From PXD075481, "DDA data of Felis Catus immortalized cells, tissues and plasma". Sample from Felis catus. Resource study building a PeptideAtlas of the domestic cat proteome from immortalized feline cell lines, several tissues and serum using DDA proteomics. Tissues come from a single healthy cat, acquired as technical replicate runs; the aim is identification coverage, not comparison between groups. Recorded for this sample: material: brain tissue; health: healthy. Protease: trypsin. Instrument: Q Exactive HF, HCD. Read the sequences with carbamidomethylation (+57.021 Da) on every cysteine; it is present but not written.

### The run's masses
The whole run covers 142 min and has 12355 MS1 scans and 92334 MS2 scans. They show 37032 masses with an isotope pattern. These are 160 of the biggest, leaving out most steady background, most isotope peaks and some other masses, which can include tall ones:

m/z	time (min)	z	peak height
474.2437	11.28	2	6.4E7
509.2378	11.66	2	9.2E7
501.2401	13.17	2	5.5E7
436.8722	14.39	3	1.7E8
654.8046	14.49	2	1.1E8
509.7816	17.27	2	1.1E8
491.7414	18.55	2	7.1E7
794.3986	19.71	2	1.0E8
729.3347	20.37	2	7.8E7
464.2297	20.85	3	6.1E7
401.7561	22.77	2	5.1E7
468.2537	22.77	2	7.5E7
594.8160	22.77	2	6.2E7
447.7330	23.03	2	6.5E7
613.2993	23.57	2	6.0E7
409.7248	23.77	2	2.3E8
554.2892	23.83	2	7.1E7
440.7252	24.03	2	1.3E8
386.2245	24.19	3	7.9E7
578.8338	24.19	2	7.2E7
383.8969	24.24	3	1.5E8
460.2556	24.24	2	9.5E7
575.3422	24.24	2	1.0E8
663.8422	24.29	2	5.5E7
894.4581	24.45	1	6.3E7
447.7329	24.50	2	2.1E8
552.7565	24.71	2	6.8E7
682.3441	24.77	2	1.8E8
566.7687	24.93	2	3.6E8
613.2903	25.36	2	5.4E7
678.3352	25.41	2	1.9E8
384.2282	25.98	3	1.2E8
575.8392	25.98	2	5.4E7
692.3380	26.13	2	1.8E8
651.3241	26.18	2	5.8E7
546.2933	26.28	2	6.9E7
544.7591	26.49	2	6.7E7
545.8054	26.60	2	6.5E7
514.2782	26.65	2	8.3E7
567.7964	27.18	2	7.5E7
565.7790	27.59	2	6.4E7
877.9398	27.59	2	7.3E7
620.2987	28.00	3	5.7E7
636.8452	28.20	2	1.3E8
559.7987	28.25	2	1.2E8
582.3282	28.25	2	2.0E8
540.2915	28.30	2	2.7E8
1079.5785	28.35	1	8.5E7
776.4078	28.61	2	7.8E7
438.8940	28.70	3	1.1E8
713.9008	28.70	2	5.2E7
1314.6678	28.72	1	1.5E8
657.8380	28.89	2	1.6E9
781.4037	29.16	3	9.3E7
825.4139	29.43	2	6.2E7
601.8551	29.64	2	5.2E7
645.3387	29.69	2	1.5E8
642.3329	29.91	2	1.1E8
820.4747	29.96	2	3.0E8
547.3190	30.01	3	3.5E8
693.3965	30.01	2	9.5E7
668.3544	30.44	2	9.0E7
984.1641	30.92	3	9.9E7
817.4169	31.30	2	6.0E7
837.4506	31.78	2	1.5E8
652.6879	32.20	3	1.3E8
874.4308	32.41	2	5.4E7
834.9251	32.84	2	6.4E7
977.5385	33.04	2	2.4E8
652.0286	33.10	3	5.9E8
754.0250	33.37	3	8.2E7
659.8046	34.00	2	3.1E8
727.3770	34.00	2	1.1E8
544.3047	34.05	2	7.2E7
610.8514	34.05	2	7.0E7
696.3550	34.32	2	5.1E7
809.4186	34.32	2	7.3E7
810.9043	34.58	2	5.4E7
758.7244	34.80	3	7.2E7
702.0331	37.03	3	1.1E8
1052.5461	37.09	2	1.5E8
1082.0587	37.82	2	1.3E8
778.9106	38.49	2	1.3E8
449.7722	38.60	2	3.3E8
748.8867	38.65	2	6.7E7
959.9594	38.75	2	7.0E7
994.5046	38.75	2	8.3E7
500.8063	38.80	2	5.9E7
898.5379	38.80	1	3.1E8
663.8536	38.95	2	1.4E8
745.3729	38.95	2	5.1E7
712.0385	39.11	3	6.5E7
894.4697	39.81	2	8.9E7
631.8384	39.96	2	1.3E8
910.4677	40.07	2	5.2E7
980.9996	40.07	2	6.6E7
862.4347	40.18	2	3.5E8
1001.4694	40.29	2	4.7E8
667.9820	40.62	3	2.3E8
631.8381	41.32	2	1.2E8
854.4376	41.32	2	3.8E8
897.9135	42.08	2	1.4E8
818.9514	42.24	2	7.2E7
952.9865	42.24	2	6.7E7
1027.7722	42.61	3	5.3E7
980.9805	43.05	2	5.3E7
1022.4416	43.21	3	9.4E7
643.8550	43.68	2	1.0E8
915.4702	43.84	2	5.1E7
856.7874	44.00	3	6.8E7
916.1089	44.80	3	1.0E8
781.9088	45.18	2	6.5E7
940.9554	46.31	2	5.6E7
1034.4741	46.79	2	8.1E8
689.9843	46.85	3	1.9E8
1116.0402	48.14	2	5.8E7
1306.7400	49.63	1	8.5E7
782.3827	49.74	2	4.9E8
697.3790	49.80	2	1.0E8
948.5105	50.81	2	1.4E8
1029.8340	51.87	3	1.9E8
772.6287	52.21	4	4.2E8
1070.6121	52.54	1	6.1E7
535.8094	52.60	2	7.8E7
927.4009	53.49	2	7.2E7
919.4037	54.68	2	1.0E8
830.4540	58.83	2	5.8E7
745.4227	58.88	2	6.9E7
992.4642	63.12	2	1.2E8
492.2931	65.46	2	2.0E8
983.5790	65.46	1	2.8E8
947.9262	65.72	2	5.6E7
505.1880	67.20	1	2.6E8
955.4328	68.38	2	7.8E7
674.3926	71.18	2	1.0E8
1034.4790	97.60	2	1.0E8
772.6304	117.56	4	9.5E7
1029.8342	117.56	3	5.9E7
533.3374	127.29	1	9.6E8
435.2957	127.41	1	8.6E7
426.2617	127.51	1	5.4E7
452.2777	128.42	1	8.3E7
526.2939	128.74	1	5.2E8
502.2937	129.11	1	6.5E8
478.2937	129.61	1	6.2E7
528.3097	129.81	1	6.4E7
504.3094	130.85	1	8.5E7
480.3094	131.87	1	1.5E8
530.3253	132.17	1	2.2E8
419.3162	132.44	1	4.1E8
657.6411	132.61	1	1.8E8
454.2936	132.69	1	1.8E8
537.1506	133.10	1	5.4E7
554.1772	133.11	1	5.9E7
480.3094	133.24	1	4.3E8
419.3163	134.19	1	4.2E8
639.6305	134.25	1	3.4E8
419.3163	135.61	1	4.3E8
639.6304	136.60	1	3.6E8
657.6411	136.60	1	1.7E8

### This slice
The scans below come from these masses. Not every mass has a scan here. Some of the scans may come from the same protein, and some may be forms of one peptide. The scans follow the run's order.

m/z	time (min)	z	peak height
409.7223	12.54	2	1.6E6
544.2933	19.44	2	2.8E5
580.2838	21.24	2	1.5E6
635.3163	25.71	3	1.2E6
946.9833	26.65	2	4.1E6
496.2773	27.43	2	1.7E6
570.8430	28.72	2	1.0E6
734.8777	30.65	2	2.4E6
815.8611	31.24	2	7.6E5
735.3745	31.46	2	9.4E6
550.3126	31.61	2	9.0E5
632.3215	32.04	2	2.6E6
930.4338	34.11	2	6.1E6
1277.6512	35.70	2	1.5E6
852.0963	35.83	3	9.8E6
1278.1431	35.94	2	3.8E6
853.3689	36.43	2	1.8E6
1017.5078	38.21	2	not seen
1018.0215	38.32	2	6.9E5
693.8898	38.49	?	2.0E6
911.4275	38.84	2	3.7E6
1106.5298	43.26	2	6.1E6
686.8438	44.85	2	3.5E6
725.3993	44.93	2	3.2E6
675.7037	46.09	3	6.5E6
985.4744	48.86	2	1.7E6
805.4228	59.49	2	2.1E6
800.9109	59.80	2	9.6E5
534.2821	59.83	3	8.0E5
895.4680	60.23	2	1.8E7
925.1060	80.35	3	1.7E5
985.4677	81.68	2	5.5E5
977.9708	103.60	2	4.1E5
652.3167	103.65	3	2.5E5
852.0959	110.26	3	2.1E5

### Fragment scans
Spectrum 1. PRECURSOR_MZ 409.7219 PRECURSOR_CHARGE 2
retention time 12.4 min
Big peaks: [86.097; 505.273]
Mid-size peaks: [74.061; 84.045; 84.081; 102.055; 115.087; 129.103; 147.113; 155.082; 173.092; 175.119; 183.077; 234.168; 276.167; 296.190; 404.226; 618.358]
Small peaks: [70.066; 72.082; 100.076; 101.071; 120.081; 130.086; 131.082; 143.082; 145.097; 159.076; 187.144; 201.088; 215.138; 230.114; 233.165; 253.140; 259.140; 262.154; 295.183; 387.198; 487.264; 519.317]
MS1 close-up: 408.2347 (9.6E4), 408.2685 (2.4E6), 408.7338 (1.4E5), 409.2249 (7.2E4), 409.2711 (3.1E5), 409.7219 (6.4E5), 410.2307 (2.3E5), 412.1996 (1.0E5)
Peptide: EALTQTR
Estimated probability: 99%
Protein: Ig-like domain-containing protein (A1BG, A0ABI8APP3)
Peak labels:
175.119 → y1
276.167 → y2
404.226 → y3
505.273 → y4
253.140 → y4^2
618.358 → y5
201.088 → b2
259.140 → y2-NH3
387.198 → y3-NH3
487.264 → y4-H2O
183.077 → b2-H2O
102.055 → a1
173.092 → a2
187.144 → int(LT-CO)
215.138 → int(LT)
230.114 → int(TQ)
74.061 → T immonium
84.045 → E-H2O immonium
86.097 → L/I immonium
101.071 → Q immonium

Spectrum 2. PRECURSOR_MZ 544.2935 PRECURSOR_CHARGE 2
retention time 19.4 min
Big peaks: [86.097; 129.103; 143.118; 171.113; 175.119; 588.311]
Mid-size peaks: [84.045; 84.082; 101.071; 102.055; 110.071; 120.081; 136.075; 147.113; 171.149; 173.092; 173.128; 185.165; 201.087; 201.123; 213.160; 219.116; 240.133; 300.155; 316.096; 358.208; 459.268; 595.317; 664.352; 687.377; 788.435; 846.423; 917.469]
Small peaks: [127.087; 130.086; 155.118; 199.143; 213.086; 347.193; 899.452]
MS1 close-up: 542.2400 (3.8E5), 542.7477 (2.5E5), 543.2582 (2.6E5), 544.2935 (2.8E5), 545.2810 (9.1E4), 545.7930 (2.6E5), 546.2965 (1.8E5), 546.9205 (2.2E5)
Peptide: AVETVEANVR
Estimated probability: 99%
Protein: Thyrotropin releasing hormone degrading enzyme (TRHDE, A0ABI7WRG6)
Peak labels:
175.119 → y1
459.268 → y4
588.311 → y5
687.377 → y6
917.469 → y8
171.113 → b2
300.155 → b3
899.452 → y8-H2O
143.118 → a2
84.045 → E-H2O immonium
102.055 → E immonium

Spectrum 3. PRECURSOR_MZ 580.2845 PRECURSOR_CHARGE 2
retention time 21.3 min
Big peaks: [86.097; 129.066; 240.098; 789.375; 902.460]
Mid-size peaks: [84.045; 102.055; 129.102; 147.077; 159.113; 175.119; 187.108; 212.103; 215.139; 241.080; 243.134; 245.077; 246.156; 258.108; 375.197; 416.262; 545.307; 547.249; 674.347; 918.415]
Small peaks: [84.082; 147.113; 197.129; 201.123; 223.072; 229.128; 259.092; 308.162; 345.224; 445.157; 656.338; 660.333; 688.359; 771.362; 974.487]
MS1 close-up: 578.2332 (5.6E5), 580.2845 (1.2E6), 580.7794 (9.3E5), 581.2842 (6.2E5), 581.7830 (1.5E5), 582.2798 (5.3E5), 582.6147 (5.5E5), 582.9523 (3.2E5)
Peptide: EQLDEEAVAR
Estimated probability: 99%
Protein: Myosin heavy chain 14 (MYH14, A0ABI8A7B1)
Peak labels:
175.119 → y1
246.156 → y2
345.224 → y3
416.262 → y4
545.307 → y5
674.347 → y6
789.375 → y7
902.460 → y8
258.108 → b2
229.128 → y2-NH3
656.338 → y6-H2O
771.362 → y7-H2O
240.098 → b2-H2O
241.080 → b2-NH3
102.055 → a1
245.077 → int(DE)
259.092 → int(EE)
445.157 → int(DEEA)
84.045 → E-H2O immonium
86.097 → L/I immonium

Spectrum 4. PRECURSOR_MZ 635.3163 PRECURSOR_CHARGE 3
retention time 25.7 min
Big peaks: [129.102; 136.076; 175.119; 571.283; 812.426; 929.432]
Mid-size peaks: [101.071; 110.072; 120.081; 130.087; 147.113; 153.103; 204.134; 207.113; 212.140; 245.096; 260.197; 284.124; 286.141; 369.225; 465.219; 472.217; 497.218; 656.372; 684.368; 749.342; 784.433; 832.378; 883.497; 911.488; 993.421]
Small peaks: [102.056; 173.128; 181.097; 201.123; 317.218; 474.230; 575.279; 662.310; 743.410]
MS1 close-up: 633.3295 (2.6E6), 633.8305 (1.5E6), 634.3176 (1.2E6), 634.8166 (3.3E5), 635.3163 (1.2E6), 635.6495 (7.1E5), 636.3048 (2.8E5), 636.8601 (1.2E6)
Peptide: RGEEVLQVPM(ox)SSTSPDR
Estimated probability: 99%
Protein: Ig-like domain-containing protein (A1BG, A0ABI8APP3)
Peak labels:
175.119 → y1
474.230 → y4
575.279 → y5
662.310 → y6
749.342 → y7
993.421 → y9
497.218 → y9^2
472.217 → b4
571.283 → b5
684.368 → b6
812.426 → b7
911.488 → b8
832.378 → y8-CH4SO
929.432 → y9-CH4SO
465.219 → y9-CH4SO^2
656.372 → a6
784.433 → a7
883.497 → a8
286.141 → int(TSP)
101.071 → Q immonium
102.056 → E immonium

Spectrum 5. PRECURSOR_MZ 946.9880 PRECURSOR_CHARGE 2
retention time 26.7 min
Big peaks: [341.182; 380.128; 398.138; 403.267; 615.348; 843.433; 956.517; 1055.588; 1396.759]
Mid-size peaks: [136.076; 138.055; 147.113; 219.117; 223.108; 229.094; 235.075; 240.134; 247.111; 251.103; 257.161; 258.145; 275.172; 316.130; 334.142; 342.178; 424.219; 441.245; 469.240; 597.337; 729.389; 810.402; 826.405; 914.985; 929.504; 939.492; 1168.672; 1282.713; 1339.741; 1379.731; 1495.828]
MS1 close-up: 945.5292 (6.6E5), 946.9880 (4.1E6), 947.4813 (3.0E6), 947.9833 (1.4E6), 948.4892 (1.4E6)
Peptide: YSM(ox)VGGNLVINNPDKQK
Estimated probability: 99%
Protein: Contactin-1 (CNTN1, A0ABI7YJX7)
Peak labels:
147.113 → y1
275.172 → y2
403.267 → y3
615.348 → y5
729.389 → y6
843.433 → y7
956.517 → y8
1055.588 → y9
1168.672 → y10
1282.713 → y11
1339.741 → y12
1396.759 → y13
1495.828 → y14
251.103 → b2
398.138 → b3
257.161 → y2-H2O
258.145 → y2-NH3
597.337 → y5-H2O
826.405 → y7-NH3
939.492 → y8-NH3
1379.731 → y13-NH3
334.142 → b3-CH4SO
380.128 → b3-H2O
223.108 → a2
914.985 → precursor-CH4SO^2
219.117 → int(M(ox)V-CO)
229.094 → int(NN)
235.075 → int(SM(ox))
247.111 → int(M(ox)V)
341.182 → int(PDK)
342.178 → int(INN)
441.245 → int(VINN)
469.240 → int(PDKQ)
136.076 → Y immonium

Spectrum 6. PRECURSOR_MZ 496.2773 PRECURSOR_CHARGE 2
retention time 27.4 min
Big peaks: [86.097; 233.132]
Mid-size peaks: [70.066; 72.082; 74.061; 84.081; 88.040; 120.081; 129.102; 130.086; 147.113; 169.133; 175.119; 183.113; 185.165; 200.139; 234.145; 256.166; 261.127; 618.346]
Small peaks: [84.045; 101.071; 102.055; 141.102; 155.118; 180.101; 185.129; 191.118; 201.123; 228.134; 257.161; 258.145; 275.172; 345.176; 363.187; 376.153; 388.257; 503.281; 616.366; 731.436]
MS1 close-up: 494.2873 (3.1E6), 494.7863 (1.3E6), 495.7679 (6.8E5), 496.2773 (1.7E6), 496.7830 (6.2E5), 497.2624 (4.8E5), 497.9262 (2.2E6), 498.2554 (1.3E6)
Peptide: M(ox)IIAALESK
Estimated probability: 99%
Protein: Myosin heavy chain 14 (MYH14, A0ABI8A7B1)
Peak labels:
147.113 → y1
234.145 → y2
363.187 → y3
618.346 → y6
731.436 → y7
261.127 → b2
129.102 → y1-H2O
130.086 → y1-NH3
345.176 → y3-H2O
233.132 → a2
256.166 → int(IAA)
84.045 → E-H2O immonium
84.081 → K-NH3 immonium
86.097 → L/I immonium
102.055 → E immonium

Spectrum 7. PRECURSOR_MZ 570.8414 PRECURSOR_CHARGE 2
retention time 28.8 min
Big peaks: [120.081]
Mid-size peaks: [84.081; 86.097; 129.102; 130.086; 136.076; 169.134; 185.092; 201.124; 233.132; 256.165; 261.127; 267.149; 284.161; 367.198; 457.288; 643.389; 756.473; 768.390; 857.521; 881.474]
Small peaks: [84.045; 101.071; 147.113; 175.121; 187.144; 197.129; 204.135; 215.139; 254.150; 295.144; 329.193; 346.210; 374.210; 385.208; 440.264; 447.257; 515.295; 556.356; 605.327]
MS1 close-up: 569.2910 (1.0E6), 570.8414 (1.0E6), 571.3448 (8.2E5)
Peptide: (ac)-AAVTLSVPGRK
Estimated probability: 99%
Protein: Myosin heavy chain 14 (MYH14, A0ABI8A7B1)
Peak labels:
147.113 → y1
457.288 → y4
556.356 → y5
643.389 → y6
756.473 → y7
857.521 → y8
185.092 → b2
284.161 → b3
385.208 → b4
129.102 → y1-H2O
130.086 → y1-NH3
440.264 → y4-NH3
367.198 → b4-H2O
256.165 → a3
254.150 → int(VPG)
84.081 → K-NH3 immonium
86.097 → L/I immonium
Probably mixed in: M(ox)LLYTEVTR/2 at m/z 571.30, with b2 261.127, b3 374.210, y5 605.327, y6 768.390, y7 881.474

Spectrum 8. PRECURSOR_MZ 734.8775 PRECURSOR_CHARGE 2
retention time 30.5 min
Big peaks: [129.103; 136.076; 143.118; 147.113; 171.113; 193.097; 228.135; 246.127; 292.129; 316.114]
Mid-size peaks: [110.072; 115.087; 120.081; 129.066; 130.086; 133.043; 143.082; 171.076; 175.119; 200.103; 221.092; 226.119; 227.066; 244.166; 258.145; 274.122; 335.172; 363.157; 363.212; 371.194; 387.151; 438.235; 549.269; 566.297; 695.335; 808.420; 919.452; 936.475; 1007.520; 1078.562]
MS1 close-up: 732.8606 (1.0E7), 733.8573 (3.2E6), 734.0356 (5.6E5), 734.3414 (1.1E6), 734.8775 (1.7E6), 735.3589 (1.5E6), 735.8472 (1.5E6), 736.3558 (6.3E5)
Peptide: VAGYAAQLEQYQK
Estimated probability: 99%
Protein: NSF attachment protein alpha (NAPA, A0ABI8AB29)
Peak labels:
147.113 → y1
438.235 → y3
566.297 → y4
695.335 → y5
808.420 → y6
936.475 → y7
1007.520 → y8
1078.562 → y9
171.113 → b2
228.135 → b3
129.103 → y1-H2O
130.086 → y1-NH3
258.145 → y2-NH3
549.269 → y4-NH3
919.452 → y7-NH3
143.118 → a2
115.087 → int(AA-CO)
129.066 → int(AG)
143.082 → int(AA)
193.097 → int(GY-CO)
200.103 → int(AQ)
221.092 → int(GY)
292.129 → int(QY)
371.194 → int(QLE)
136.076 → Y immonium

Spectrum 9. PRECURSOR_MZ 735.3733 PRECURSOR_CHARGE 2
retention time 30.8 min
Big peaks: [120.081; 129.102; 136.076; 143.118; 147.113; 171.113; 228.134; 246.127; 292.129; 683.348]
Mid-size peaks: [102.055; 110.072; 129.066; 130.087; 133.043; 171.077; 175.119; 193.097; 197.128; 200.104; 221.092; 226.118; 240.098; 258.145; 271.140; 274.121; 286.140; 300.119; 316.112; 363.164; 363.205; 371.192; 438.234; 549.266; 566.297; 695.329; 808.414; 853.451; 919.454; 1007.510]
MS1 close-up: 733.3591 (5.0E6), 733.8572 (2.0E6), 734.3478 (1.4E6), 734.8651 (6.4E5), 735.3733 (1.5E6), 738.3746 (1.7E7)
Peptide: VAGYAAQLEQYQK picked at isotope +1
Estimated probability: 90%
Protein: NSF attachment protein alpha (NAPA, A0ABI8AB29)
Peak labels:
147.113 → y1
438.234 → y3
566.297 → y4
695.329 → y5
808.414 → y6
1007.510 → y8
171.113 → b2
228.134 → b3
129.102 → y1-H2O
130.087 → y1-NH3
258.145 → y2-NH3
549.266 → y4-NH3
919.454 → y7-NH3
143.118 → a2
129.066 → int(AG)
193.097 → int(GY-CO)
200.104 → int(AQ)
221.092 → int(GY)
271.140 → int(AAQ)
292.129 → int(QY)
363.164 → int(AGYA)
371.192 → int(QLE)
102.055 → E immonium
136.076 → Y immonium

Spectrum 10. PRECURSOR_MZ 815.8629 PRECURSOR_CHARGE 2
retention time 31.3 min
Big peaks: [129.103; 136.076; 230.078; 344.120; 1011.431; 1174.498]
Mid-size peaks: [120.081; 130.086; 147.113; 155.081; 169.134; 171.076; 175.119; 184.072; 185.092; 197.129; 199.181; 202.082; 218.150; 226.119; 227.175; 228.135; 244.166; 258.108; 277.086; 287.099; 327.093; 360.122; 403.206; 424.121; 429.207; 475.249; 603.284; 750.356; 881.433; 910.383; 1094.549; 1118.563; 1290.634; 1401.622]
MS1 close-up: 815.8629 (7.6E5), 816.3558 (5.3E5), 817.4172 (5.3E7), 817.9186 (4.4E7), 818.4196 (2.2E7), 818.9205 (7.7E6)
Peptide: NDGGIYTCFAENNR
Estimated probability: 99%
Protein: Contactin-1 (CNTN1, A0ABI7YJX7)
Peak labels:
175.119 → y1
403.206 → y3
603.284 → y5
750.356 → y6
910.383 → y7
1011.431 → y8
1174.498 → y9
1401.622 → y12
230.078 → b2
287.099 → b3
344.120 → b4
327.093 → b4-NH3
202.082 → a2
228.135 → int(GGI)
120.081 → F immonium
136.076 → Y immonium

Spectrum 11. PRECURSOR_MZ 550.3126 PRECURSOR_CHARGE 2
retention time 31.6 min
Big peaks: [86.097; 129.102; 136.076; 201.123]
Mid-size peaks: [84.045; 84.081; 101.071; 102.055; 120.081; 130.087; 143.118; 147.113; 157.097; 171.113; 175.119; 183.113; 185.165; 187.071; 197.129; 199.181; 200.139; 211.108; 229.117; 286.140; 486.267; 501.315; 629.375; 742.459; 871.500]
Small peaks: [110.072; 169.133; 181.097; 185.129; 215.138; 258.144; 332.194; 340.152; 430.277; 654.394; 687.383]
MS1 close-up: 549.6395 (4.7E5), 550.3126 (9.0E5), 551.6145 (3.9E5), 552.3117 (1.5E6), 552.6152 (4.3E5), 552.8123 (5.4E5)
Peptide: EVELQAALAR
Estimated probability: 99%
Protein: Myosin heavy chain 14 (MYH14, A0ABI8A7B1)
Peak labels:
175.119 → y1
430.277 → y4
501.315 → y5
629.375 → y6
742.459 → y7
871.500 → y8
229.117 → b2
211.108 → b2-H2O
340.152 → b3-H2O
102.055 → a1
201.123 → a2
84.045 → E-H2O immonium
86.097 → L/I immonium
101.071 → Q immonium

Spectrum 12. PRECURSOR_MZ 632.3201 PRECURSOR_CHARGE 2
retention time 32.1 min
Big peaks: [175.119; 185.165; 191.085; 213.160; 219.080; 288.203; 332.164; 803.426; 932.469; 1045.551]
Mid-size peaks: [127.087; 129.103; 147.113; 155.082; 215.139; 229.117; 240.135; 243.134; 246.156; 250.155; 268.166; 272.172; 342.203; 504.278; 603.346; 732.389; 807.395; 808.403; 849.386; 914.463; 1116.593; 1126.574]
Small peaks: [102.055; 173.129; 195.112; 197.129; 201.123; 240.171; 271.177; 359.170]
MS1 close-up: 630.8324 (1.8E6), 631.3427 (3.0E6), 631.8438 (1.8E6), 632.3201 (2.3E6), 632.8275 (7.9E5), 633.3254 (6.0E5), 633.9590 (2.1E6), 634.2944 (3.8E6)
Peptide: M(ox)ALEAEVSELR
Estimated probability: 99%
Protein: Myosin heavy chain 14 (MYH14, A0ABI8A7B1)
Peak labels:
175.119 → y1
288.203 → y2
504.278 → y4
603.346 → y5
732.389 → y6
803.426 → y7
932.469 → y8
1045.551 → y9
1116.593 → y10
219.080 → b2
332.164 → b3
271.177 → y2-NH3
914.463 → y8-H2O
155.082 → b2-CH4SO
268.166 → b3-CH4SO
191.085 → a2
201.123 → int(EV-CO)
215.139 → int(LE-CO)
229.117 → int(EV)
243.134 → int(LE)
102.055 → E immonium

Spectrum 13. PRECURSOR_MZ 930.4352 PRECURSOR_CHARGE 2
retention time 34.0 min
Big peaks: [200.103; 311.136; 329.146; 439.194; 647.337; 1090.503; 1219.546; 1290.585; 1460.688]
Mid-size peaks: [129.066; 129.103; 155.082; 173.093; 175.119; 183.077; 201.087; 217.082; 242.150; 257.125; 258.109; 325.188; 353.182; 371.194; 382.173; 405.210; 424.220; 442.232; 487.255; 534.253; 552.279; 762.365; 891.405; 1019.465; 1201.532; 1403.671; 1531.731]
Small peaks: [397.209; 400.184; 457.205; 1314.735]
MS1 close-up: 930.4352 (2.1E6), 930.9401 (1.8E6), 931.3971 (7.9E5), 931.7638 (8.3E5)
Peptide: EAQAGLAEAQEDLETER
Estimated probability: 99%
Protein: Myosin heavy chain 14 (MYH14, A0ABI8A7B1)
Peak labels:
175.119 → y1
405.210 → y3
534.253 → y4
647.337 → y5
762.365 → y6
891.405 → y7
1019.465 → y8
1090.503 → y9
1219.546 → y10
1290.585 → y11
1403.671 → y12
1460.688 → y13
1531.731 → y14
201.087 → b2
329.146 → b3
400.184 → b4
457.205 → b5
1201.532 → y10-H2O
183.077 → b2-H2O
311.136 → b3-H2O
382.173 → b4-H2O
439.194 → b5-H2O
552.279 → b6-H2O
173.093 → a2
129.066 → int(AG)
200.103 → int(AQ)
242.150 → int(AGL)
257.125 → int(QAG)
258.109 → int(QE)
371.194 → int(GLAE)

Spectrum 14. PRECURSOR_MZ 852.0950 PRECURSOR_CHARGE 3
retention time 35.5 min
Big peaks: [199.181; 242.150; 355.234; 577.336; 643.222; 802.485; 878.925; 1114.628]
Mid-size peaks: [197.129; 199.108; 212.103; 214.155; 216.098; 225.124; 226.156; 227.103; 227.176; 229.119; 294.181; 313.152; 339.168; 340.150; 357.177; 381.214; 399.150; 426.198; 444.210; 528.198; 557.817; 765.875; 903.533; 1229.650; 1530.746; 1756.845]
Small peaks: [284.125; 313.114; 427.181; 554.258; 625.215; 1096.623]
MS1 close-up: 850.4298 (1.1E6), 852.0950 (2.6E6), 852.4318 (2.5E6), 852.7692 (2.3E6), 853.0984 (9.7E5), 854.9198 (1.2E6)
Peptide: LLQLDSQPEGDEDPNTPKPVSFK
Estimated probability: 99%
Protein: Cathelicidin (CAMP, F1C962)
Peak labels:
294.181 → y2
381.214 → y3
577.336 → y5
802.485 → y7
903.533 → y8
1114.628 → y10
557.817 → y10^2
1229.650 → y11
1530.746 → y14
765.875 → y14^2
1756.845 → y16
878.925 → y16^2
227.176 → b2
355.234 → b3
1096.623 → y10-H2O
199.181 → a2
197.129 → int(PV)
199.108 → int(TP)
212.103 → int(PN)
214.155 → int(LQ-CO)
216.098 → int(SQ)
226.156 → int(PK)
227.103 → int(PE)
229.119 → int(LD)
242.150 → int(LQ)
284.125 → int(PEG)
313.152 → int(SQP)
357.177 → int(QLD)
399.150 → int(PEGD)
444.210 → int(QLDS)
528.198 → int(PEGDE)
643.222 → int(PEGDED)

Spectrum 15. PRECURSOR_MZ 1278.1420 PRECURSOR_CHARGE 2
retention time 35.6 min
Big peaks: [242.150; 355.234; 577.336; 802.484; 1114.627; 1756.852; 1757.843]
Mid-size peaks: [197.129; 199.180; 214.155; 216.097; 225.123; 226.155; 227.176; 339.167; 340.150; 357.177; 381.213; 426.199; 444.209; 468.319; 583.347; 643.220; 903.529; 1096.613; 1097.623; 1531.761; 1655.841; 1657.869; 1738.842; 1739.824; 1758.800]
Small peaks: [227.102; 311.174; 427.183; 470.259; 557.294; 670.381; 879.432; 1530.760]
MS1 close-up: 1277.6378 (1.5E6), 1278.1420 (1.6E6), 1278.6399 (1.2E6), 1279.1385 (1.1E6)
Peptide: LLQLDSQPEGDEDPNTPKPVSFK picked at isotope +1
Estimated probability: 95%
Protein: Cathelicidin (CAMP, F1C962)
Peak labels:
381.213 → y3
577.336 → y5
802.484 → y7
903.529 → y8
1114.627 → y10
1530.760 → y14
1756.852 → y16
227.176 → b2
355.234 → b3
468.319 → b4
583.347 → b5
670.381 → b6
1096.613 → y10-H2O
1738.842 → y16-H2O
1739.824 → y16-NH3
199.180 → a2
197.129 → int(PV)
214.155 → int(LQ-CO)
216.097 → int(SQ)
226.155 → int(PK)
227.102 → int(PE)
242.150 → int(LQ)
357.177 → int(QLD)
444.209 → int(QLDS)
470.259 → int(LQLD)
643.220 → int(PEGDED)
1097.623 → y10-H2O iso1
1531.761 → y14 iso1
1757.843 → y16 iso1

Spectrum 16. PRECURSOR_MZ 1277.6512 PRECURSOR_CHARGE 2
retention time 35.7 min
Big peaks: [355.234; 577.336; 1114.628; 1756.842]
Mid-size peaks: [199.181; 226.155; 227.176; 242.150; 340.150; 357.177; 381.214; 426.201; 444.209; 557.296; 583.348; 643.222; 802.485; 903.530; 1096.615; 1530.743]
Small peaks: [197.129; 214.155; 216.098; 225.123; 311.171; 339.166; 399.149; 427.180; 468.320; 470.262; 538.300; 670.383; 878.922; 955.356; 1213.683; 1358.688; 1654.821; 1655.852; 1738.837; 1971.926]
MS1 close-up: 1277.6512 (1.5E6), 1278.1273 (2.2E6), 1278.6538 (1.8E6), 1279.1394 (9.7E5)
Same neutral mass as scan 14, in a different charge state and at about the same time. Shared peaks include scan 14's y3, y5, y7, y8, y10, y14, y16 and y16^2.
Peptide: LLQLDSQPEGDEDPNTPKPVSFK
Estimated probability: 99%
Protein: Cathelicidin (CAMP, F1C962)
Peak labels:
381.214 → y3
577.336 → y5
802.485 → y7
903.530 → y8
1114.628 → y10
1358.688 → y12
1530.743 → y14
1756.842 → y16
878.922 → y16^2
1971.926 → y18
227.176 → b2
355.234 → b3
468.320 → b4
583.348 → b5
670.383 → b6
1096.615 → y10-H2O
1738.837 → y16-H2O
199.181 → a2
197.129 → int(PV)
214.155 → int(LQ-CO)
216.098 → int(SQ)
226.155 → int(PK)
242.150 → int(LQ)
357.177 → int(QLD)
399.149 → int(PEGD)
444.209 → int(QLDS)
470.262 → int(LQLD)
538.300 → int(PNTPK)
643.222 → int(PEGDED)

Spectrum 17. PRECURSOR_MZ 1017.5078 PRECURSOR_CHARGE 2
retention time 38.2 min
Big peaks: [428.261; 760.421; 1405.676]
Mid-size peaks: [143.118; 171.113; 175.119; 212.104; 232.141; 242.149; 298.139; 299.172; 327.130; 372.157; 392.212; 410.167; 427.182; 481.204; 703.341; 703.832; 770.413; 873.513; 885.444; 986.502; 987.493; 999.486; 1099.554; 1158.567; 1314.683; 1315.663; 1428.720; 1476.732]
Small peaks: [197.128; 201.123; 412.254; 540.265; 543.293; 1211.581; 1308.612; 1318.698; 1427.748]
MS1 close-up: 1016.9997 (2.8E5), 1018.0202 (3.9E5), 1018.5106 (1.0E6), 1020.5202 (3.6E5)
Peptide: AVQLM(ox)ASSNGSVLPSALSASK
Estimated probability: 90%
Protein: BAR/IMD domain-containing adapter protein 2 (BAIAP2, A0ABI7ZSN9)
Peak labels:
392.212 → y4
760.421 → y8
873.513 → y9
171.113 → b2
299.172 → b3
412.254 → b4
143.118 → a2

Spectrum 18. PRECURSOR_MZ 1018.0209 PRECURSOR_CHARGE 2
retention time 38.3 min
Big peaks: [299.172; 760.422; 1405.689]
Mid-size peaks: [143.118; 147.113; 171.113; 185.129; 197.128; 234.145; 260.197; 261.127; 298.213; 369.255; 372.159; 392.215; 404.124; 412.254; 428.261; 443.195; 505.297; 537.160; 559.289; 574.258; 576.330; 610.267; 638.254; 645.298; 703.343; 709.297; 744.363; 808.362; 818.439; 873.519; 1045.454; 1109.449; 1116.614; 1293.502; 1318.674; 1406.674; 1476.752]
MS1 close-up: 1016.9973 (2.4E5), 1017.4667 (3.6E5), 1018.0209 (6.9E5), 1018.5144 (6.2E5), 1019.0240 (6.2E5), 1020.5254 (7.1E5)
Relative to scan 17, this peptide measures about 1.03 Da heavier. Recurring here: that scan's b2, b3, b4, y4, y8 and y9.
Peptide: AVQLM(ox)ASSN(deam)GSVLPSALSASK
Estimated probability: 95%
Protein: BAR/IMD domain-containing adapter protein 2 (BAIAP2, A0ABI7ZSN9)
Peak labels:
147.113 → y1
234.145 → y2
392.215 → y4
505.297 → y5
576.330 → y6
760.422 → y8
873.519 → y9
1116.614 → y12
1318.674 → y14
1405.689 → y15
1476.752 → y16
171.113 → b2
299.172 → b3
412.254 → b4
559.289 → b5
1045.454 → b11-H2O
143.118 → a2
185.129 → int(AL)
261.127 → int(LM(ox))

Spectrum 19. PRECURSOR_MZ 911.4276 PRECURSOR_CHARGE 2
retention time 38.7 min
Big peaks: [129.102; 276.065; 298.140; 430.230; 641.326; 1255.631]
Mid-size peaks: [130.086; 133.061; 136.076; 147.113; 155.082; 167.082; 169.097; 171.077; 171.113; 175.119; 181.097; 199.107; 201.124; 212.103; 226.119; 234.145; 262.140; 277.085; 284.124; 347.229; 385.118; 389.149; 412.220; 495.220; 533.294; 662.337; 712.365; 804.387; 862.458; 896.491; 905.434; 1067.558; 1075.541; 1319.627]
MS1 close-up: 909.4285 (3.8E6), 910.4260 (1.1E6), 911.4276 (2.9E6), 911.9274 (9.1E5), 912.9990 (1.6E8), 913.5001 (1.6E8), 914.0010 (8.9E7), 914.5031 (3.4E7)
Peptide: CKDGFFGNALAPNPADK
Estimated probability: 90%
Protein: Laminin subunit gamma 1 (LAMC1, A0ABI7WDT1)
Peak labels:
147.113 → y1
262.140 → y2
430.230 → y4
641.326 → y6
712.365 → y7
896.491 → y9
1067.558 → y11
129.102 → y1-H2O
130.086 → y1-NH3
412.220 → y4-H2O
284.124 → int(PAD)
495.220 → int(PNPAD)

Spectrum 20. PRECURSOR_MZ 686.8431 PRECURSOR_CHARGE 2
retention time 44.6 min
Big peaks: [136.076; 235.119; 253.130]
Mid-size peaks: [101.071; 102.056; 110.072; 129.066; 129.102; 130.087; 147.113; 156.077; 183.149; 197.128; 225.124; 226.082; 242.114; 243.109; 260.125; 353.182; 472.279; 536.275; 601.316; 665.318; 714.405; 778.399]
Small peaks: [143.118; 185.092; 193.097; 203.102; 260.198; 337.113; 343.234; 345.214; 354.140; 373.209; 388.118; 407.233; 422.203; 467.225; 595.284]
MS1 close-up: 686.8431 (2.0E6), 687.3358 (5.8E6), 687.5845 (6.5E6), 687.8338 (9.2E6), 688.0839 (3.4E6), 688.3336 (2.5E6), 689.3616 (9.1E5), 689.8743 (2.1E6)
Peptide: (pyro)-QIQNQLEEM(ox)LK
Estimated probability: 99%
Protein: BAR/IMD domain-containing adapter protein 2 (BAIAP2, A0ABI7ZSN9)
Peak labels:
147.113 → y1
260.198 → y2
407.233 → y3
536.275 → y4
665.318 → y5
778.399 → y6
225.124 → b2
353.182 → b3
467.225 → b4
595.284 → b5
129.102 → y1-H2O
130.087 → y1-NH3
343.234 → y3-CH4SO
472.279 → y4-CH4SO
601.316 → y5-CH4SO
714.405 → y6-CH4SO
197.128 → a2
101.071 → Q immonium
102.056 → E immonium

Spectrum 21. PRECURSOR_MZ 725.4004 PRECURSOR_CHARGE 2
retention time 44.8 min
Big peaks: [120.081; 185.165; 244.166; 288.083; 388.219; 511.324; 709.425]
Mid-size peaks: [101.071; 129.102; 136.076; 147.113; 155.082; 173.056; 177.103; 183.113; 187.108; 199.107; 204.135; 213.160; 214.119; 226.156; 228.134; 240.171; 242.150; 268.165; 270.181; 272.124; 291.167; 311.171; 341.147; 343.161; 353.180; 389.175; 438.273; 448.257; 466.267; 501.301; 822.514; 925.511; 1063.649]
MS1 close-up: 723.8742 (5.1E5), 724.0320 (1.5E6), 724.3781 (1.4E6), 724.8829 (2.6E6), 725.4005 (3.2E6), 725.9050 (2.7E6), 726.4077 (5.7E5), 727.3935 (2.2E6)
Peptide: GDDVGALLPTPGLPK
Estimated probability: 99%
Protein: IgG receptor FcRn large subunit p51 (FCGRT, A0ABI7ZP68)
Peak labels:
147.113 → y1
244.166 → y2
511.324 → y5
709.425 → y7
822.514 → y8
1063.649 → y11
173.056 → b2
288.083 → b3
129.102 → y1-H2O
226.156 → y2-H2O
228.134 → int(VGA)
242.150 → int(GAL)
268.165 → int(PGL)
272.124 → int(DVG)
343.161 → int(DVGA)
353.180 → int(PTPG)
466.267 → int(PTPGL)

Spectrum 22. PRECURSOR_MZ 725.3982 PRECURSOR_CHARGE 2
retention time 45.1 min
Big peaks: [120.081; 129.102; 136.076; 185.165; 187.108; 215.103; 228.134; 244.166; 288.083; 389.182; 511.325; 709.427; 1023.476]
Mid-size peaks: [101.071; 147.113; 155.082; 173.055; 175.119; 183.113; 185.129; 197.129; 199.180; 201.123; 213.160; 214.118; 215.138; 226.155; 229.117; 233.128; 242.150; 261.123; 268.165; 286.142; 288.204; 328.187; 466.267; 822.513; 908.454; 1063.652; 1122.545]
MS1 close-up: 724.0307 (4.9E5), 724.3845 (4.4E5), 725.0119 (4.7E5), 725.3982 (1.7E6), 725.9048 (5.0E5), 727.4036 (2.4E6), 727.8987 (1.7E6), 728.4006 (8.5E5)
Same precursor as scan 21 and at about the same time. Recurring here: scan 21's b2, b3, y1, y2, y5, y7, y8 and y11.
Peptide: GDDVGALLPTPGLPK
Estimated probability: 99%
Protein: IgG receptor FcRn large subunit p51 (FCGRT, A0ABI7ZP68)
Peak labels:
147.113 → y1
244.166 → y2
511.325 → y5
709.427 → y7
822.513 → y8
1063.652 → y11
173.055 → b2
288.083 → b3
129.102 → y1-H2O
226.155 → y2-H2O
228.134 → int(VGA)
242.150 → int(GAL)
268.165 → int(PGL)
466.267 → int(PTPGL)

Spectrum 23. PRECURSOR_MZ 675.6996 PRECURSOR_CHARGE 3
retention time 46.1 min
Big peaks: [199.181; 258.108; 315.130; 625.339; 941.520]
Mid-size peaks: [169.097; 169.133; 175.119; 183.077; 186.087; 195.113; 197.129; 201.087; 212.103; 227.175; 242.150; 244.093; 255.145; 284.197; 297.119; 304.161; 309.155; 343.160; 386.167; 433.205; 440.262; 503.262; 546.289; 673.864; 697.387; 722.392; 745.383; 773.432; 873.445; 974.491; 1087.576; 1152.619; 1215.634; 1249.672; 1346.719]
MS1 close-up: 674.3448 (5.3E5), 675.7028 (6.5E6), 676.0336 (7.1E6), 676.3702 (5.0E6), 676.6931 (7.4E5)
Peptide: (ac)-SAGGAPVPPPPNPAVSFPAPR
Estimated probability: 99%
Protein: MARVEL domain-containing protein (MAL2, A0ABI7Y979)
Peak labels:
175.119 → y1
440.262 → y4
773.432 → y7
941.520 → y9
1152.619 → y11
1249.672 → y12
625.339 → y12^2
1346.719 → y13
673.864 → y13^2
722.392 → y14^2
201.087 → b2
258.108 → b3
315.130 → b4
386.167 → b5
873.445 → b10
255.145 → y2-NH3
183.077 → b2-H2O
297.119 → b4-H2O
169.097 → int(AP)
169.133 → int(PV-CO)
186.087 → int(AGG)
195.113 → int(PP)
197.129 → int(PV)
212.103 → int(PN)
309.155 → int(PPN)
503.262 → int(PPPPN)
Probably mixed in: IIGAVDQIQLTQAQLEER/3 at m/z 675.70, with b2 227.175, b3 284.197, y2 304.161, y3 433.205, y4 546.289, b7 697.387, y6 745.383, y8 974.491, y9 1087.576, y10 1215.634

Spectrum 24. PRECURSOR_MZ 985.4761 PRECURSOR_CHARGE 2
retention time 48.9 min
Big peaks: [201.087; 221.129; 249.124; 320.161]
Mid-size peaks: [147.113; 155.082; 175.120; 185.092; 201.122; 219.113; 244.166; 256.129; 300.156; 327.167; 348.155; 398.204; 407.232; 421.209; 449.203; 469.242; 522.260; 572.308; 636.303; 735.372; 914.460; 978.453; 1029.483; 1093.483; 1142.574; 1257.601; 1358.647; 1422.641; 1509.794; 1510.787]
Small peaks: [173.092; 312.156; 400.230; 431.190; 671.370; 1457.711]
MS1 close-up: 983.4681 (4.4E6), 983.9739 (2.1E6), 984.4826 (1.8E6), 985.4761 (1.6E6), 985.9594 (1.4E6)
Peptide: TFAEVTDLDNEVNDM(ox)LK
Estimated probability: 90%
Protein: Laminin subunit gamma 1 (LAMC1, A0ABI7WDT1)
Peak labels:
147.113 → y1
407.232 → y3
522.260 → y4
636.303 → y5
735.372 → y6
978.453 → y8
1093.483 → y9
1422.641 → y12
249.124 → b2
320.161 → b3
449.203 → b4
572.308 → y5-CH4SO
671.370 → y6-CH4SO
914.460 → y8-CH4SO
1029.483 → y9-CH4SO
1142.574 → y10-CH4SO
1257.601 → y11-CH4SO
1358.647 → y12-CH4SO
1457.711 → y13-CH4SO
431.190 → b4-H2O
221.129 → a2
421.209 → a4
173.092 → int(AE-CO)
201.087 → int(AE)
201.122 → int(VT)
219.113 → int(FA)
300.156 → int(AEV)
348.155 → int(FAE)

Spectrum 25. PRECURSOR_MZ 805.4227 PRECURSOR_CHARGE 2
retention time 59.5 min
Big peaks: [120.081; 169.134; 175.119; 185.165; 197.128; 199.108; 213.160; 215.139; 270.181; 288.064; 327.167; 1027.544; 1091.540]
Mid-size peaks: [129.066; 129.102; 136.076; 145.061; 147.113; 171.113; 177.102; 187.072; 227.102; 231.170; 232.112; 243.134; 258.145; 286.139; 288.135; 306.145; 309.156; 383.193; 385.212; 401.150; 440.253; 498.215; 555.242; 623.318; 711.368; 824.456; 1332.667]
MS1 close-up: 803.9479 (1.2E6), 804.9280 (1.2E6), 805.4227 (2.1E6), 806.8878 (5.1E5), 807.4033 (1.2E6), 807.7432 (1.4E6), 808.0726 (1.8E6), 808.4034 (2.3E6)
Peptide: VLGFTPEEITSM(ox)LR picked at isotope +1
Estimated probability: 80%
Close rivals: something unlisted, probability 20%
Protein: Myosin heavy chain 14 (MYH14, A0ABI8A7B1), if the peptide is right
Peak labels:
175.119 → y1
623.318 → y5
1091.540 → y9
213.160 → b2
270.181 → b3
1027.544 → y9-CH4SO
185.165 → a2
288.135 → int(GFT-H2O)
306.145 → int(GFT)
120.081 → F immonium

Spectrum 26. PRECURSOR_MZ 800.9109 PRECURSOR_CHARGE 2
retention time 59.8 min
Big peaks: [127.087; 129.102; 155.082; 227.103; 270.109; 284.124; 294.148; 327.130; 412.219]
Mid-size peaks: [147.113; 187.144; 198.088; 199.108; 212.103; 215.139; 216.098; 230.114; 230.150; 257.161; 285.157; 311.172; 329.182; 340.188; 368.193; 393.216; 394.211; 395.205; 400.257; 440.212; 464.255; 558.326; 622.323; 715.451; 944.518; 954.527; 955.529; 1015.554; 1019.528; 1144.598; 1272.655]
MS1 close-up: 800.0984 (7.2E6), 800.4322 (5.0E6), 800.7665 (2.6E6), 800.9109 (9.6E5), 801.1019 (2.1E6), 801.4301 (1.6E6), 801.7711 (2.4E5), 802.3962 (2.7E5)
Peptide: NTLQEANDILSNLR
Estimated probability: 90%
Protein: Laminin subunit gamma 1 (LAMC1, A0ABI7WDT1)
Peak labels:
715.451 → y6
944.518 → y8
1015.554 → y9
1144.598 → y10
1272.655 → y11
216.098 → b2
329.182 → b3
198.088 → b2-H2O
311.172 → b3-H2O
440.212 → b4-NH3

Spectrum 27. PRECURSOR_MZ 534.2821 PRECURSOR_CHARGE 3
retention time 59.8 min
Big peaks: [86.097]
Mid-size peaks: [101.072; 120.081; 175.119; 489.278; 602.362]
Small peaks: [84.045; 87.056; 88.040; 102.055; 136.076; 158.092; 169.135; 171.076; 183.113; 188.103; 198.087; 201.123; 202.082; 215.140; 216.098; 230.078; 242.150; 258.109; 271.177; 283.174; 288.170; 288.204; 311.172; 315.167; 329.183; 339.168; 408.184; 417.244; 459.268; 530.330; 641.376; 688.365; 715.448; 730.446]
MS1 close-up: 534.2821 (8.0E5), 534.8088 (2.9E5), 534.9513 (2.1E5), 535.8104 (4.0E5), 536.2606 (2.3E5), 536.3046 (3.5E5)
Same neutral mass as scan 26, in a different charge state and at about the same time. Recurring here: that scan's b2, b3 and y6.
Peptide: NTLQEANDILSNLR
Estimated probability: 99%
Protein: Laminin subunit gamma 1 (LAMC1, A0ABI7WDT1)
Peak labels:
175.119 → y1
288.204 → y2
489.278 → y4
602.362 → y5
715.448 → y6
216.098 → b2
329.183 → b3
158.092 → y1-NH3
271.177 → y2-NH3
198.087 → b2-H2O
311.172 → b3-H2O
87.056 → a1
188.103 → a2
183.113 → int(LS-H2O)
201.123 → int(LS)
202.082 → int(SN)
215.140 → int(TL)
230.078 → int(ND)
242.150 → int(LQ)
258.109 → int(QE)
315.167 → int(LSN)
84.045 → E-H2O immonium
86.097 → L/I immonium
88.040 → D immonium
101.072 → Q immonium
102.055 → E immonium

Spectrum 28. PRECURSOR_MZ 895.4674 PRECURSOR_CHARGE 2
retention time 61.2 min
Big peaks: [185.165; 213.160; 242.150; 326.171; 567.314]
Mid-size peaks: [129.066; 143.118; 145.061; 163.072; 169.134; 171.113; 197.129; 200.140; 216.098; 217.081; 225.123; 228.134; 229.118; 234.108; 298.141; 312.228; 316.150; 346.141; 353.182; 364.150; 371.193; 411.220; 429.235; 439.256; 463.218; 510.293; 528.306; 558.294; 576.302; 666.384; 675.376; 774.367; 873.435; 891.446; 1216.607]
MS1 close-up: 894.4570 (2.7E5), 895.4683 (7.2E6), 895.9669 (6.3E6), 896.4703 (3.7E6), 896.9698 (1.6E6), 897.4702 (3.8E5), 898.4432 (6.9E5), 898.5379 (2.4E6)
Peptide: VLVSEFSEPVELQVAGS
Estimated probability: 99%
Protein: Ig-like domain-containing protein (A1BG, A0ABI8APP3)
Peak labels:
163.072 → y2
234.108 → y3
213.160 → b2
312.228 → b3
528.306 → b5
675.376 → b6
891.446 → b8
1216.607 → b11
145.061 → y2-H2O
216.098 → y3-H2O
510.293 → b5-H2O
873.435 → b8-H2O
185.165 → a2
228.134 → int(VAG)
298.141 → int(VSE-H2O)
316.150 → int(VSE)
326.171 → int(EPV)
346.141 → int(SEF-H2O)
353.182 → int(ELQ-H2O)
364.150 → int(SEF)
371.193 → int(ELQ)
429.235 → int(LVSE)
439.256 → int(PVEL)
463.218 → int(VSEF)
567.314 → int(PVELQ)
666.384 → int(PVELQV)

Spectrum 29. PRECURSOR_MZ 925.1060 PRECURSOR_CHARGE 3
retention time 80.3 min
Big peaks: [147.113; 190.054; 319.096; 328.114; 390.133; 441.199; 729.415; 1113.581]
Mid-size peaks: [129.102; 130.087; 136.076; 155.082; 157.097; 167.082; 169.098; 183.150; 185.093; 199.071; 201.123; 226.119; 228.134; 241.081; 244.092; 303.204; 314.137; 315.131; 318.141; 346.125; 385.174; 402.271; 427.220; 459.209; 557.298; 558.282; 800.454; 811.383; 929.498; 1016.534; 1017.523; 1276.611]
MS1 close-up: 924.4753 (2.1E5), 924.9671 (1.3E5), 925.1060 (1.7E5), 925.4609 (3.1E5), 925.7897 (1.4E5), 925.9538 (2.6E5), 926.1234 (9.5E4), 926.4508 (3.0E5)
Peptide: GDGPYSLTAVINSAQDAPSEAPTEVGVK
Estimated probability: 90%
Protein: Contactin-1 (CNTN1, A0ABI7YJX7)
Peak labels:
147.113 → y1
303.204 → y3
402.271 → y4
729.415 → y7
800.454 → y8
929.498 → y9
1016.534 → y10
1113.581 → y11
557.298 → y11^2
129.102 → y1-H2O
130.087 → y1-NH3
314.137 → int(PSE)
315.131 → int(AQD)
385.174 → int(APSE)
427.220 → int(PTEV)
136.076 → Y immonium

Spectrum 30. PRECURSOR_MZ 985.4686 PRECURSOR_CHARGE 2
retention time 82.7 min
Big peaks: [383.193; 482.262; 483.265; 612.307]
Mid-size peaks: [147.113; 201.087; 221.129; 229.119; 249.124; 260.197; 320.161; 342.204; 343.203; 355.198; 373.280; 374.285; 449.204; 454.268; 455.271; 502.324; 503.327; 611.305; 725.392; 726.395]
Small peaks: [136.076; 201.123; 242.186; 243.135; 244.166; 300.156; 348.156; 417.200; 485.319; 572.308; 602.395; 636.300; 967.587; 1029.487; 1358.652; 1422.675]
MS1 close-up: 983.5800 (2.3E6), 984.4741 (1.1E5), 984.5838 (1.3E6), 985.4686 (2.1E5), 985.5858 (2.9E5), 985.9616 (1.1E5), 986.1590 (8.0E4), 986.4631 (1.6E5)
The same precursor as scan 24, but 34 min later. Recurring here: scan 24's b2, b3, b4, y1 and y5.
Peptide: TFAEVTDLDNEVNDM(ox)LK
Estimated probability: 90%
Protein: Laminin subunit gamma 1 (LAMC1, A0ABI7WDT1)
Peak labels:
147.113 → y1
260.197 → y2
636.300 → y5
249.124 → b2
320.161 → b3
449.204 → b4
242.186 → y2-H2O
572.308 → y5-CH4SO
1029.487 → y9-CH4SO
1358.652 → y12-CH4SO
221.129 → a2

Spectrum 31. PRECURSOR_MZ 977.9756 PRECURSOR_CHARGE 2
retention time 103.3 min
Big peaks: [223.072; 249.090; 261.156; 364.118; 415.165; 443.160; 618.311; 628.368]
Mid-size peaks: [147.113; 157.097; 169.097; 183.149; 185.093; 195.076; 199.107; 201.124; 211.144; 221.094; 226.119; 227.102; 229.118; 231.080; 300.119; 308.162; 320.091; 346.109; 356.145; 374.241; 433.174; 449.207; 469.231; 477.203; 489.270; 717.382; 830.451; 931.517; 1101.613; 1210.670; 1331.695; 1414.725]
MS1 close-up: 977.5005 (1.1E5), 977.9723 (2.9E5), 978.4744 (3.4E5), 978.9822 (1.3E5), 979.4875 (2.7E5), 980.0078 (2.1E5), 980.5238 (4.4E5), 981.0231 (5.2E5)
Peptide: M(ox)TDIM(ox)TEGITIVEDINK
Estimated probability: 99%
Protein: Syntaxin binding protein 1 (STXBP1, A0ABI8ALC4)
Peak labels:
147.113 → y1
261.156 → y2
374.241 → y3
489.270 → y4
618.311 → y5
717.382 → y6
830.451 → y7
931.517 → y8
1101.613 → y10
1331.695 → y12
249.090 → b2
364.118 → b3
477.203 → b4
185.093 → b2-CH4SO
231.080 → b2-H2O
300.119 → b3-CH4SO
346.109 → b3-H2O
221.094 → a2
449.207 → a4
201.124 → int(DI-CO)
229.118 → int(DI)

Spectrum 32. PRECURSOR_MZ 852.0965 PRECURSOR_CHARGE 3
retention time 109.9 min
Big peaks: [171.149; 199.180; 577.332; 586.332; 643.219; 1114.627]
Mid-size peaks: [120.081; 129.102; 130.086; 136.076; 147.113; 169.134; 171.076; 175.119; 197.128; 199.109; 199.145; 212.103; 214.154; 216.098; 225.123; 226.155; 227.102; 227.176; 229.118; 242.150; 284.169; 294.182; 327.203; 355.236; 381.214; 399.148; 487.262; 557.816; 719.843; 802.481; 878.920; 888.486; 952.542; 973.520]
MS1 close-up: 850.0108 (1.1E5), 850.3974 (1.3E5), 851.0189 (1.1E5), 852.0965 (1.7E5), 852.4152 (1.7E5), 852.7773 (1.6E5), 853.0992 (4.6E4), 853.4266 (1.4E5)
Same precursor as scan 14, but 74 min later. Recurring here: that scan's b3, y2, y3, y5, y7, y10, y10^2 and y16^2.
Peptide: LLQLDSQPEGDEDPNTPKPVSFK
Estimated probability: 90%
Protein: Cathelicidin (CAMP, F1C962)
Peak labels:
147.113 → y1
294.182 → y2
381.214 → y3
577.332 → y5
802.481 → y7
1114.627 → y10
557.816 → y10^2
878.920 → y16^2
227.176 → b2
355.236 → b3
129.102 → y1-H2O
130.086 → y1-NH3
199.180 → a2
327.203 → int(TPK)
399.148 → int(PEGD)
643.219 → int(PEGDED)
120.081 → F immonium

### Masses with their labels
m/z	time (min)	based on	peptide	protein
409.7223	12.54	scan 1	EALTQTR	A1BG
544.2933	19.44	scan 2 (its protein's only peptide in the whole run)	AVETVEANVR	TRHDE (rests on one peptide)
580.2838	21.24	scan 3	EQLDEEAVAR	MYH14
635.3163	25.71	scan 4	RGEEVLQVPM(ox)SSTSPDR	A1BG
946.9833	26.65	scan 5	YSM(ox)VGGNLVINNPDKQK	CNTN1
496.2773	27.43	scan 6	M(ox)IIAALESK	MYH14
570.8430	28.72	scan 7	(ac)-AAVTLSVPGRK	MYH14
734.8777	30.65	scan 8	VAGYAAQLEQYQK	NAPA
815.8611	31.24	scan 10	NDGGIYTCFAENNR	CNTN1
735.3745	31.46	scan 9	VAGYAAQLEQYQK picked at isotope +1	NAPA
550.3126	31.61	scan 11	EVELQAALAR	MYH14
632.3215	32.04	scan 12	M(ox)ALEAEVSELR	MYH14
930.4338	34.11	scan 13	EAQAGLAEAQEDLETER	MYH14
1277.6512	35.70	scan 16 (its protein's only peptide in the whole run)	LLQLDSQPEGDEDPNTPKPVSFK	CAMP (rests on one peptide)
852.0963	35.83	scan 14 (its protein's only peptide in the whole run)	LLQLDSQPEGDEDPNTPKPVSFK	CAMP (rests on one peptide)
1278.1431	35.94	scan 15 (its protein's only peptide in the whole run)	LLQLDSQPEGDEDPNTPKPVSFK picked at isotope +1	CAMP (rests on one peptide)
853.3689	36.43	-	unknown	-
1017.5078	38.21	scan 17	AVQLM(ox)ASSNGSVLPSALSASK	BAIAP2
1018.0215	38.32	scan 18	AVQLM(ox)ASSN(deam)GSVLPSALSASK	BAIAP2
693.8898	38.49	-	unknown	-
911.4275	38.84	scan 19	CKDGFFGNALAPNPADK	LAMC1
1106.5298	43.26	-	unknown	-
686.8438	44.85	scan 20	(pyro)-QIQNQLEEM(ox)LK	BAIAP2
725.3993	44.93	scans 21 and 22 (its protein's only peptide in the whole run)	GDDVGALLPTPGLPK	FCGRT (rests on one peptide)
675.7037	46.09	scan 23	(ac)-SAGGAPVPPPPNPAVSFPAPR	MAL2
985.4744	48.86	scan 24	TFAEVTDLDNEVNDM(ox)LK	LAMC1
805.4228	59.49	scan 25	VLGFTPEEITSM(ox)LR picked at isotope +1 (uncertain)	MYH14, if the peptide is right
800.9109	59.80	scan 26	NTLQEANDILSNLR	LAMC1
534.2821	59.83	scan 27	NTLQEANDILSNLR	LAMC1
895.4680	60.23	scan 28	VLVSEFSEPVELQVAGS	A1BG
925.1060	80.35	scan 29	GDGPYSLTAVINSAQDAPSEAPTEVGVK	CNTN1
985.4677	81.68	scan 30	TFAEVTDLDNEVNDM(ox)LK	LAMC1
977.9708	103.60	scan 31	M(ox)TDIM(ox)TEGITIVEDINK	STXBP1
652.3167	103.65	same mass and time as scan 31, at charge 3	M(ox)TDIM(ox)TEGITIVEDINK	STXBP1
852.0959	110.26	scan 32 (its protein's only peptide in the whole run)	LLQLDSQPEGDEDPNTPKPVSFK	CAMP (rests on one peptide)

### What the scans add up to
- Scans 1, 4 and 28: 3 peptides of Ig-like domain-containing protein (A1BG, A0ABI8APP3). These scans cover residues 249-265, 449-455 and 487-503 of its 503 residues.
- Scans 3, 6, 7, 11, 12 and 13: 6 peptides of Myosin heavy chain 14 (MYH14, A0ABI8A7B1). These scans cover residues 2-12, 1057-1066, 1083-1099, 1195-1205, 1318-1327 and 1782-1790 of its 1949 residues. Scan 25 may belong here too.
- Scans 5, 10 and 29: 3 peptides of Contactin-1 (CNTN1, A0ABI7YJX7). These scans cover residues 91-107, 477-490 and 791-818 of its 1018 residues.
- Scans 17, 18 and 20: 2 peptides of BAR/IMD domain-containing adapter protein 2 (BAIAP2, A0ABI7ZSN9). These scans cover residues 85-95 and 240-260 of its 552 residues.
- Scans 19, 24, 26, 27 and 30: 3 peptides of Laminin subunit gamma 1 (LAMC1, A0ABI7WDT1). These scans cover residues 830-846, 1324-1337 and 1416-1432 of its 1575 residues.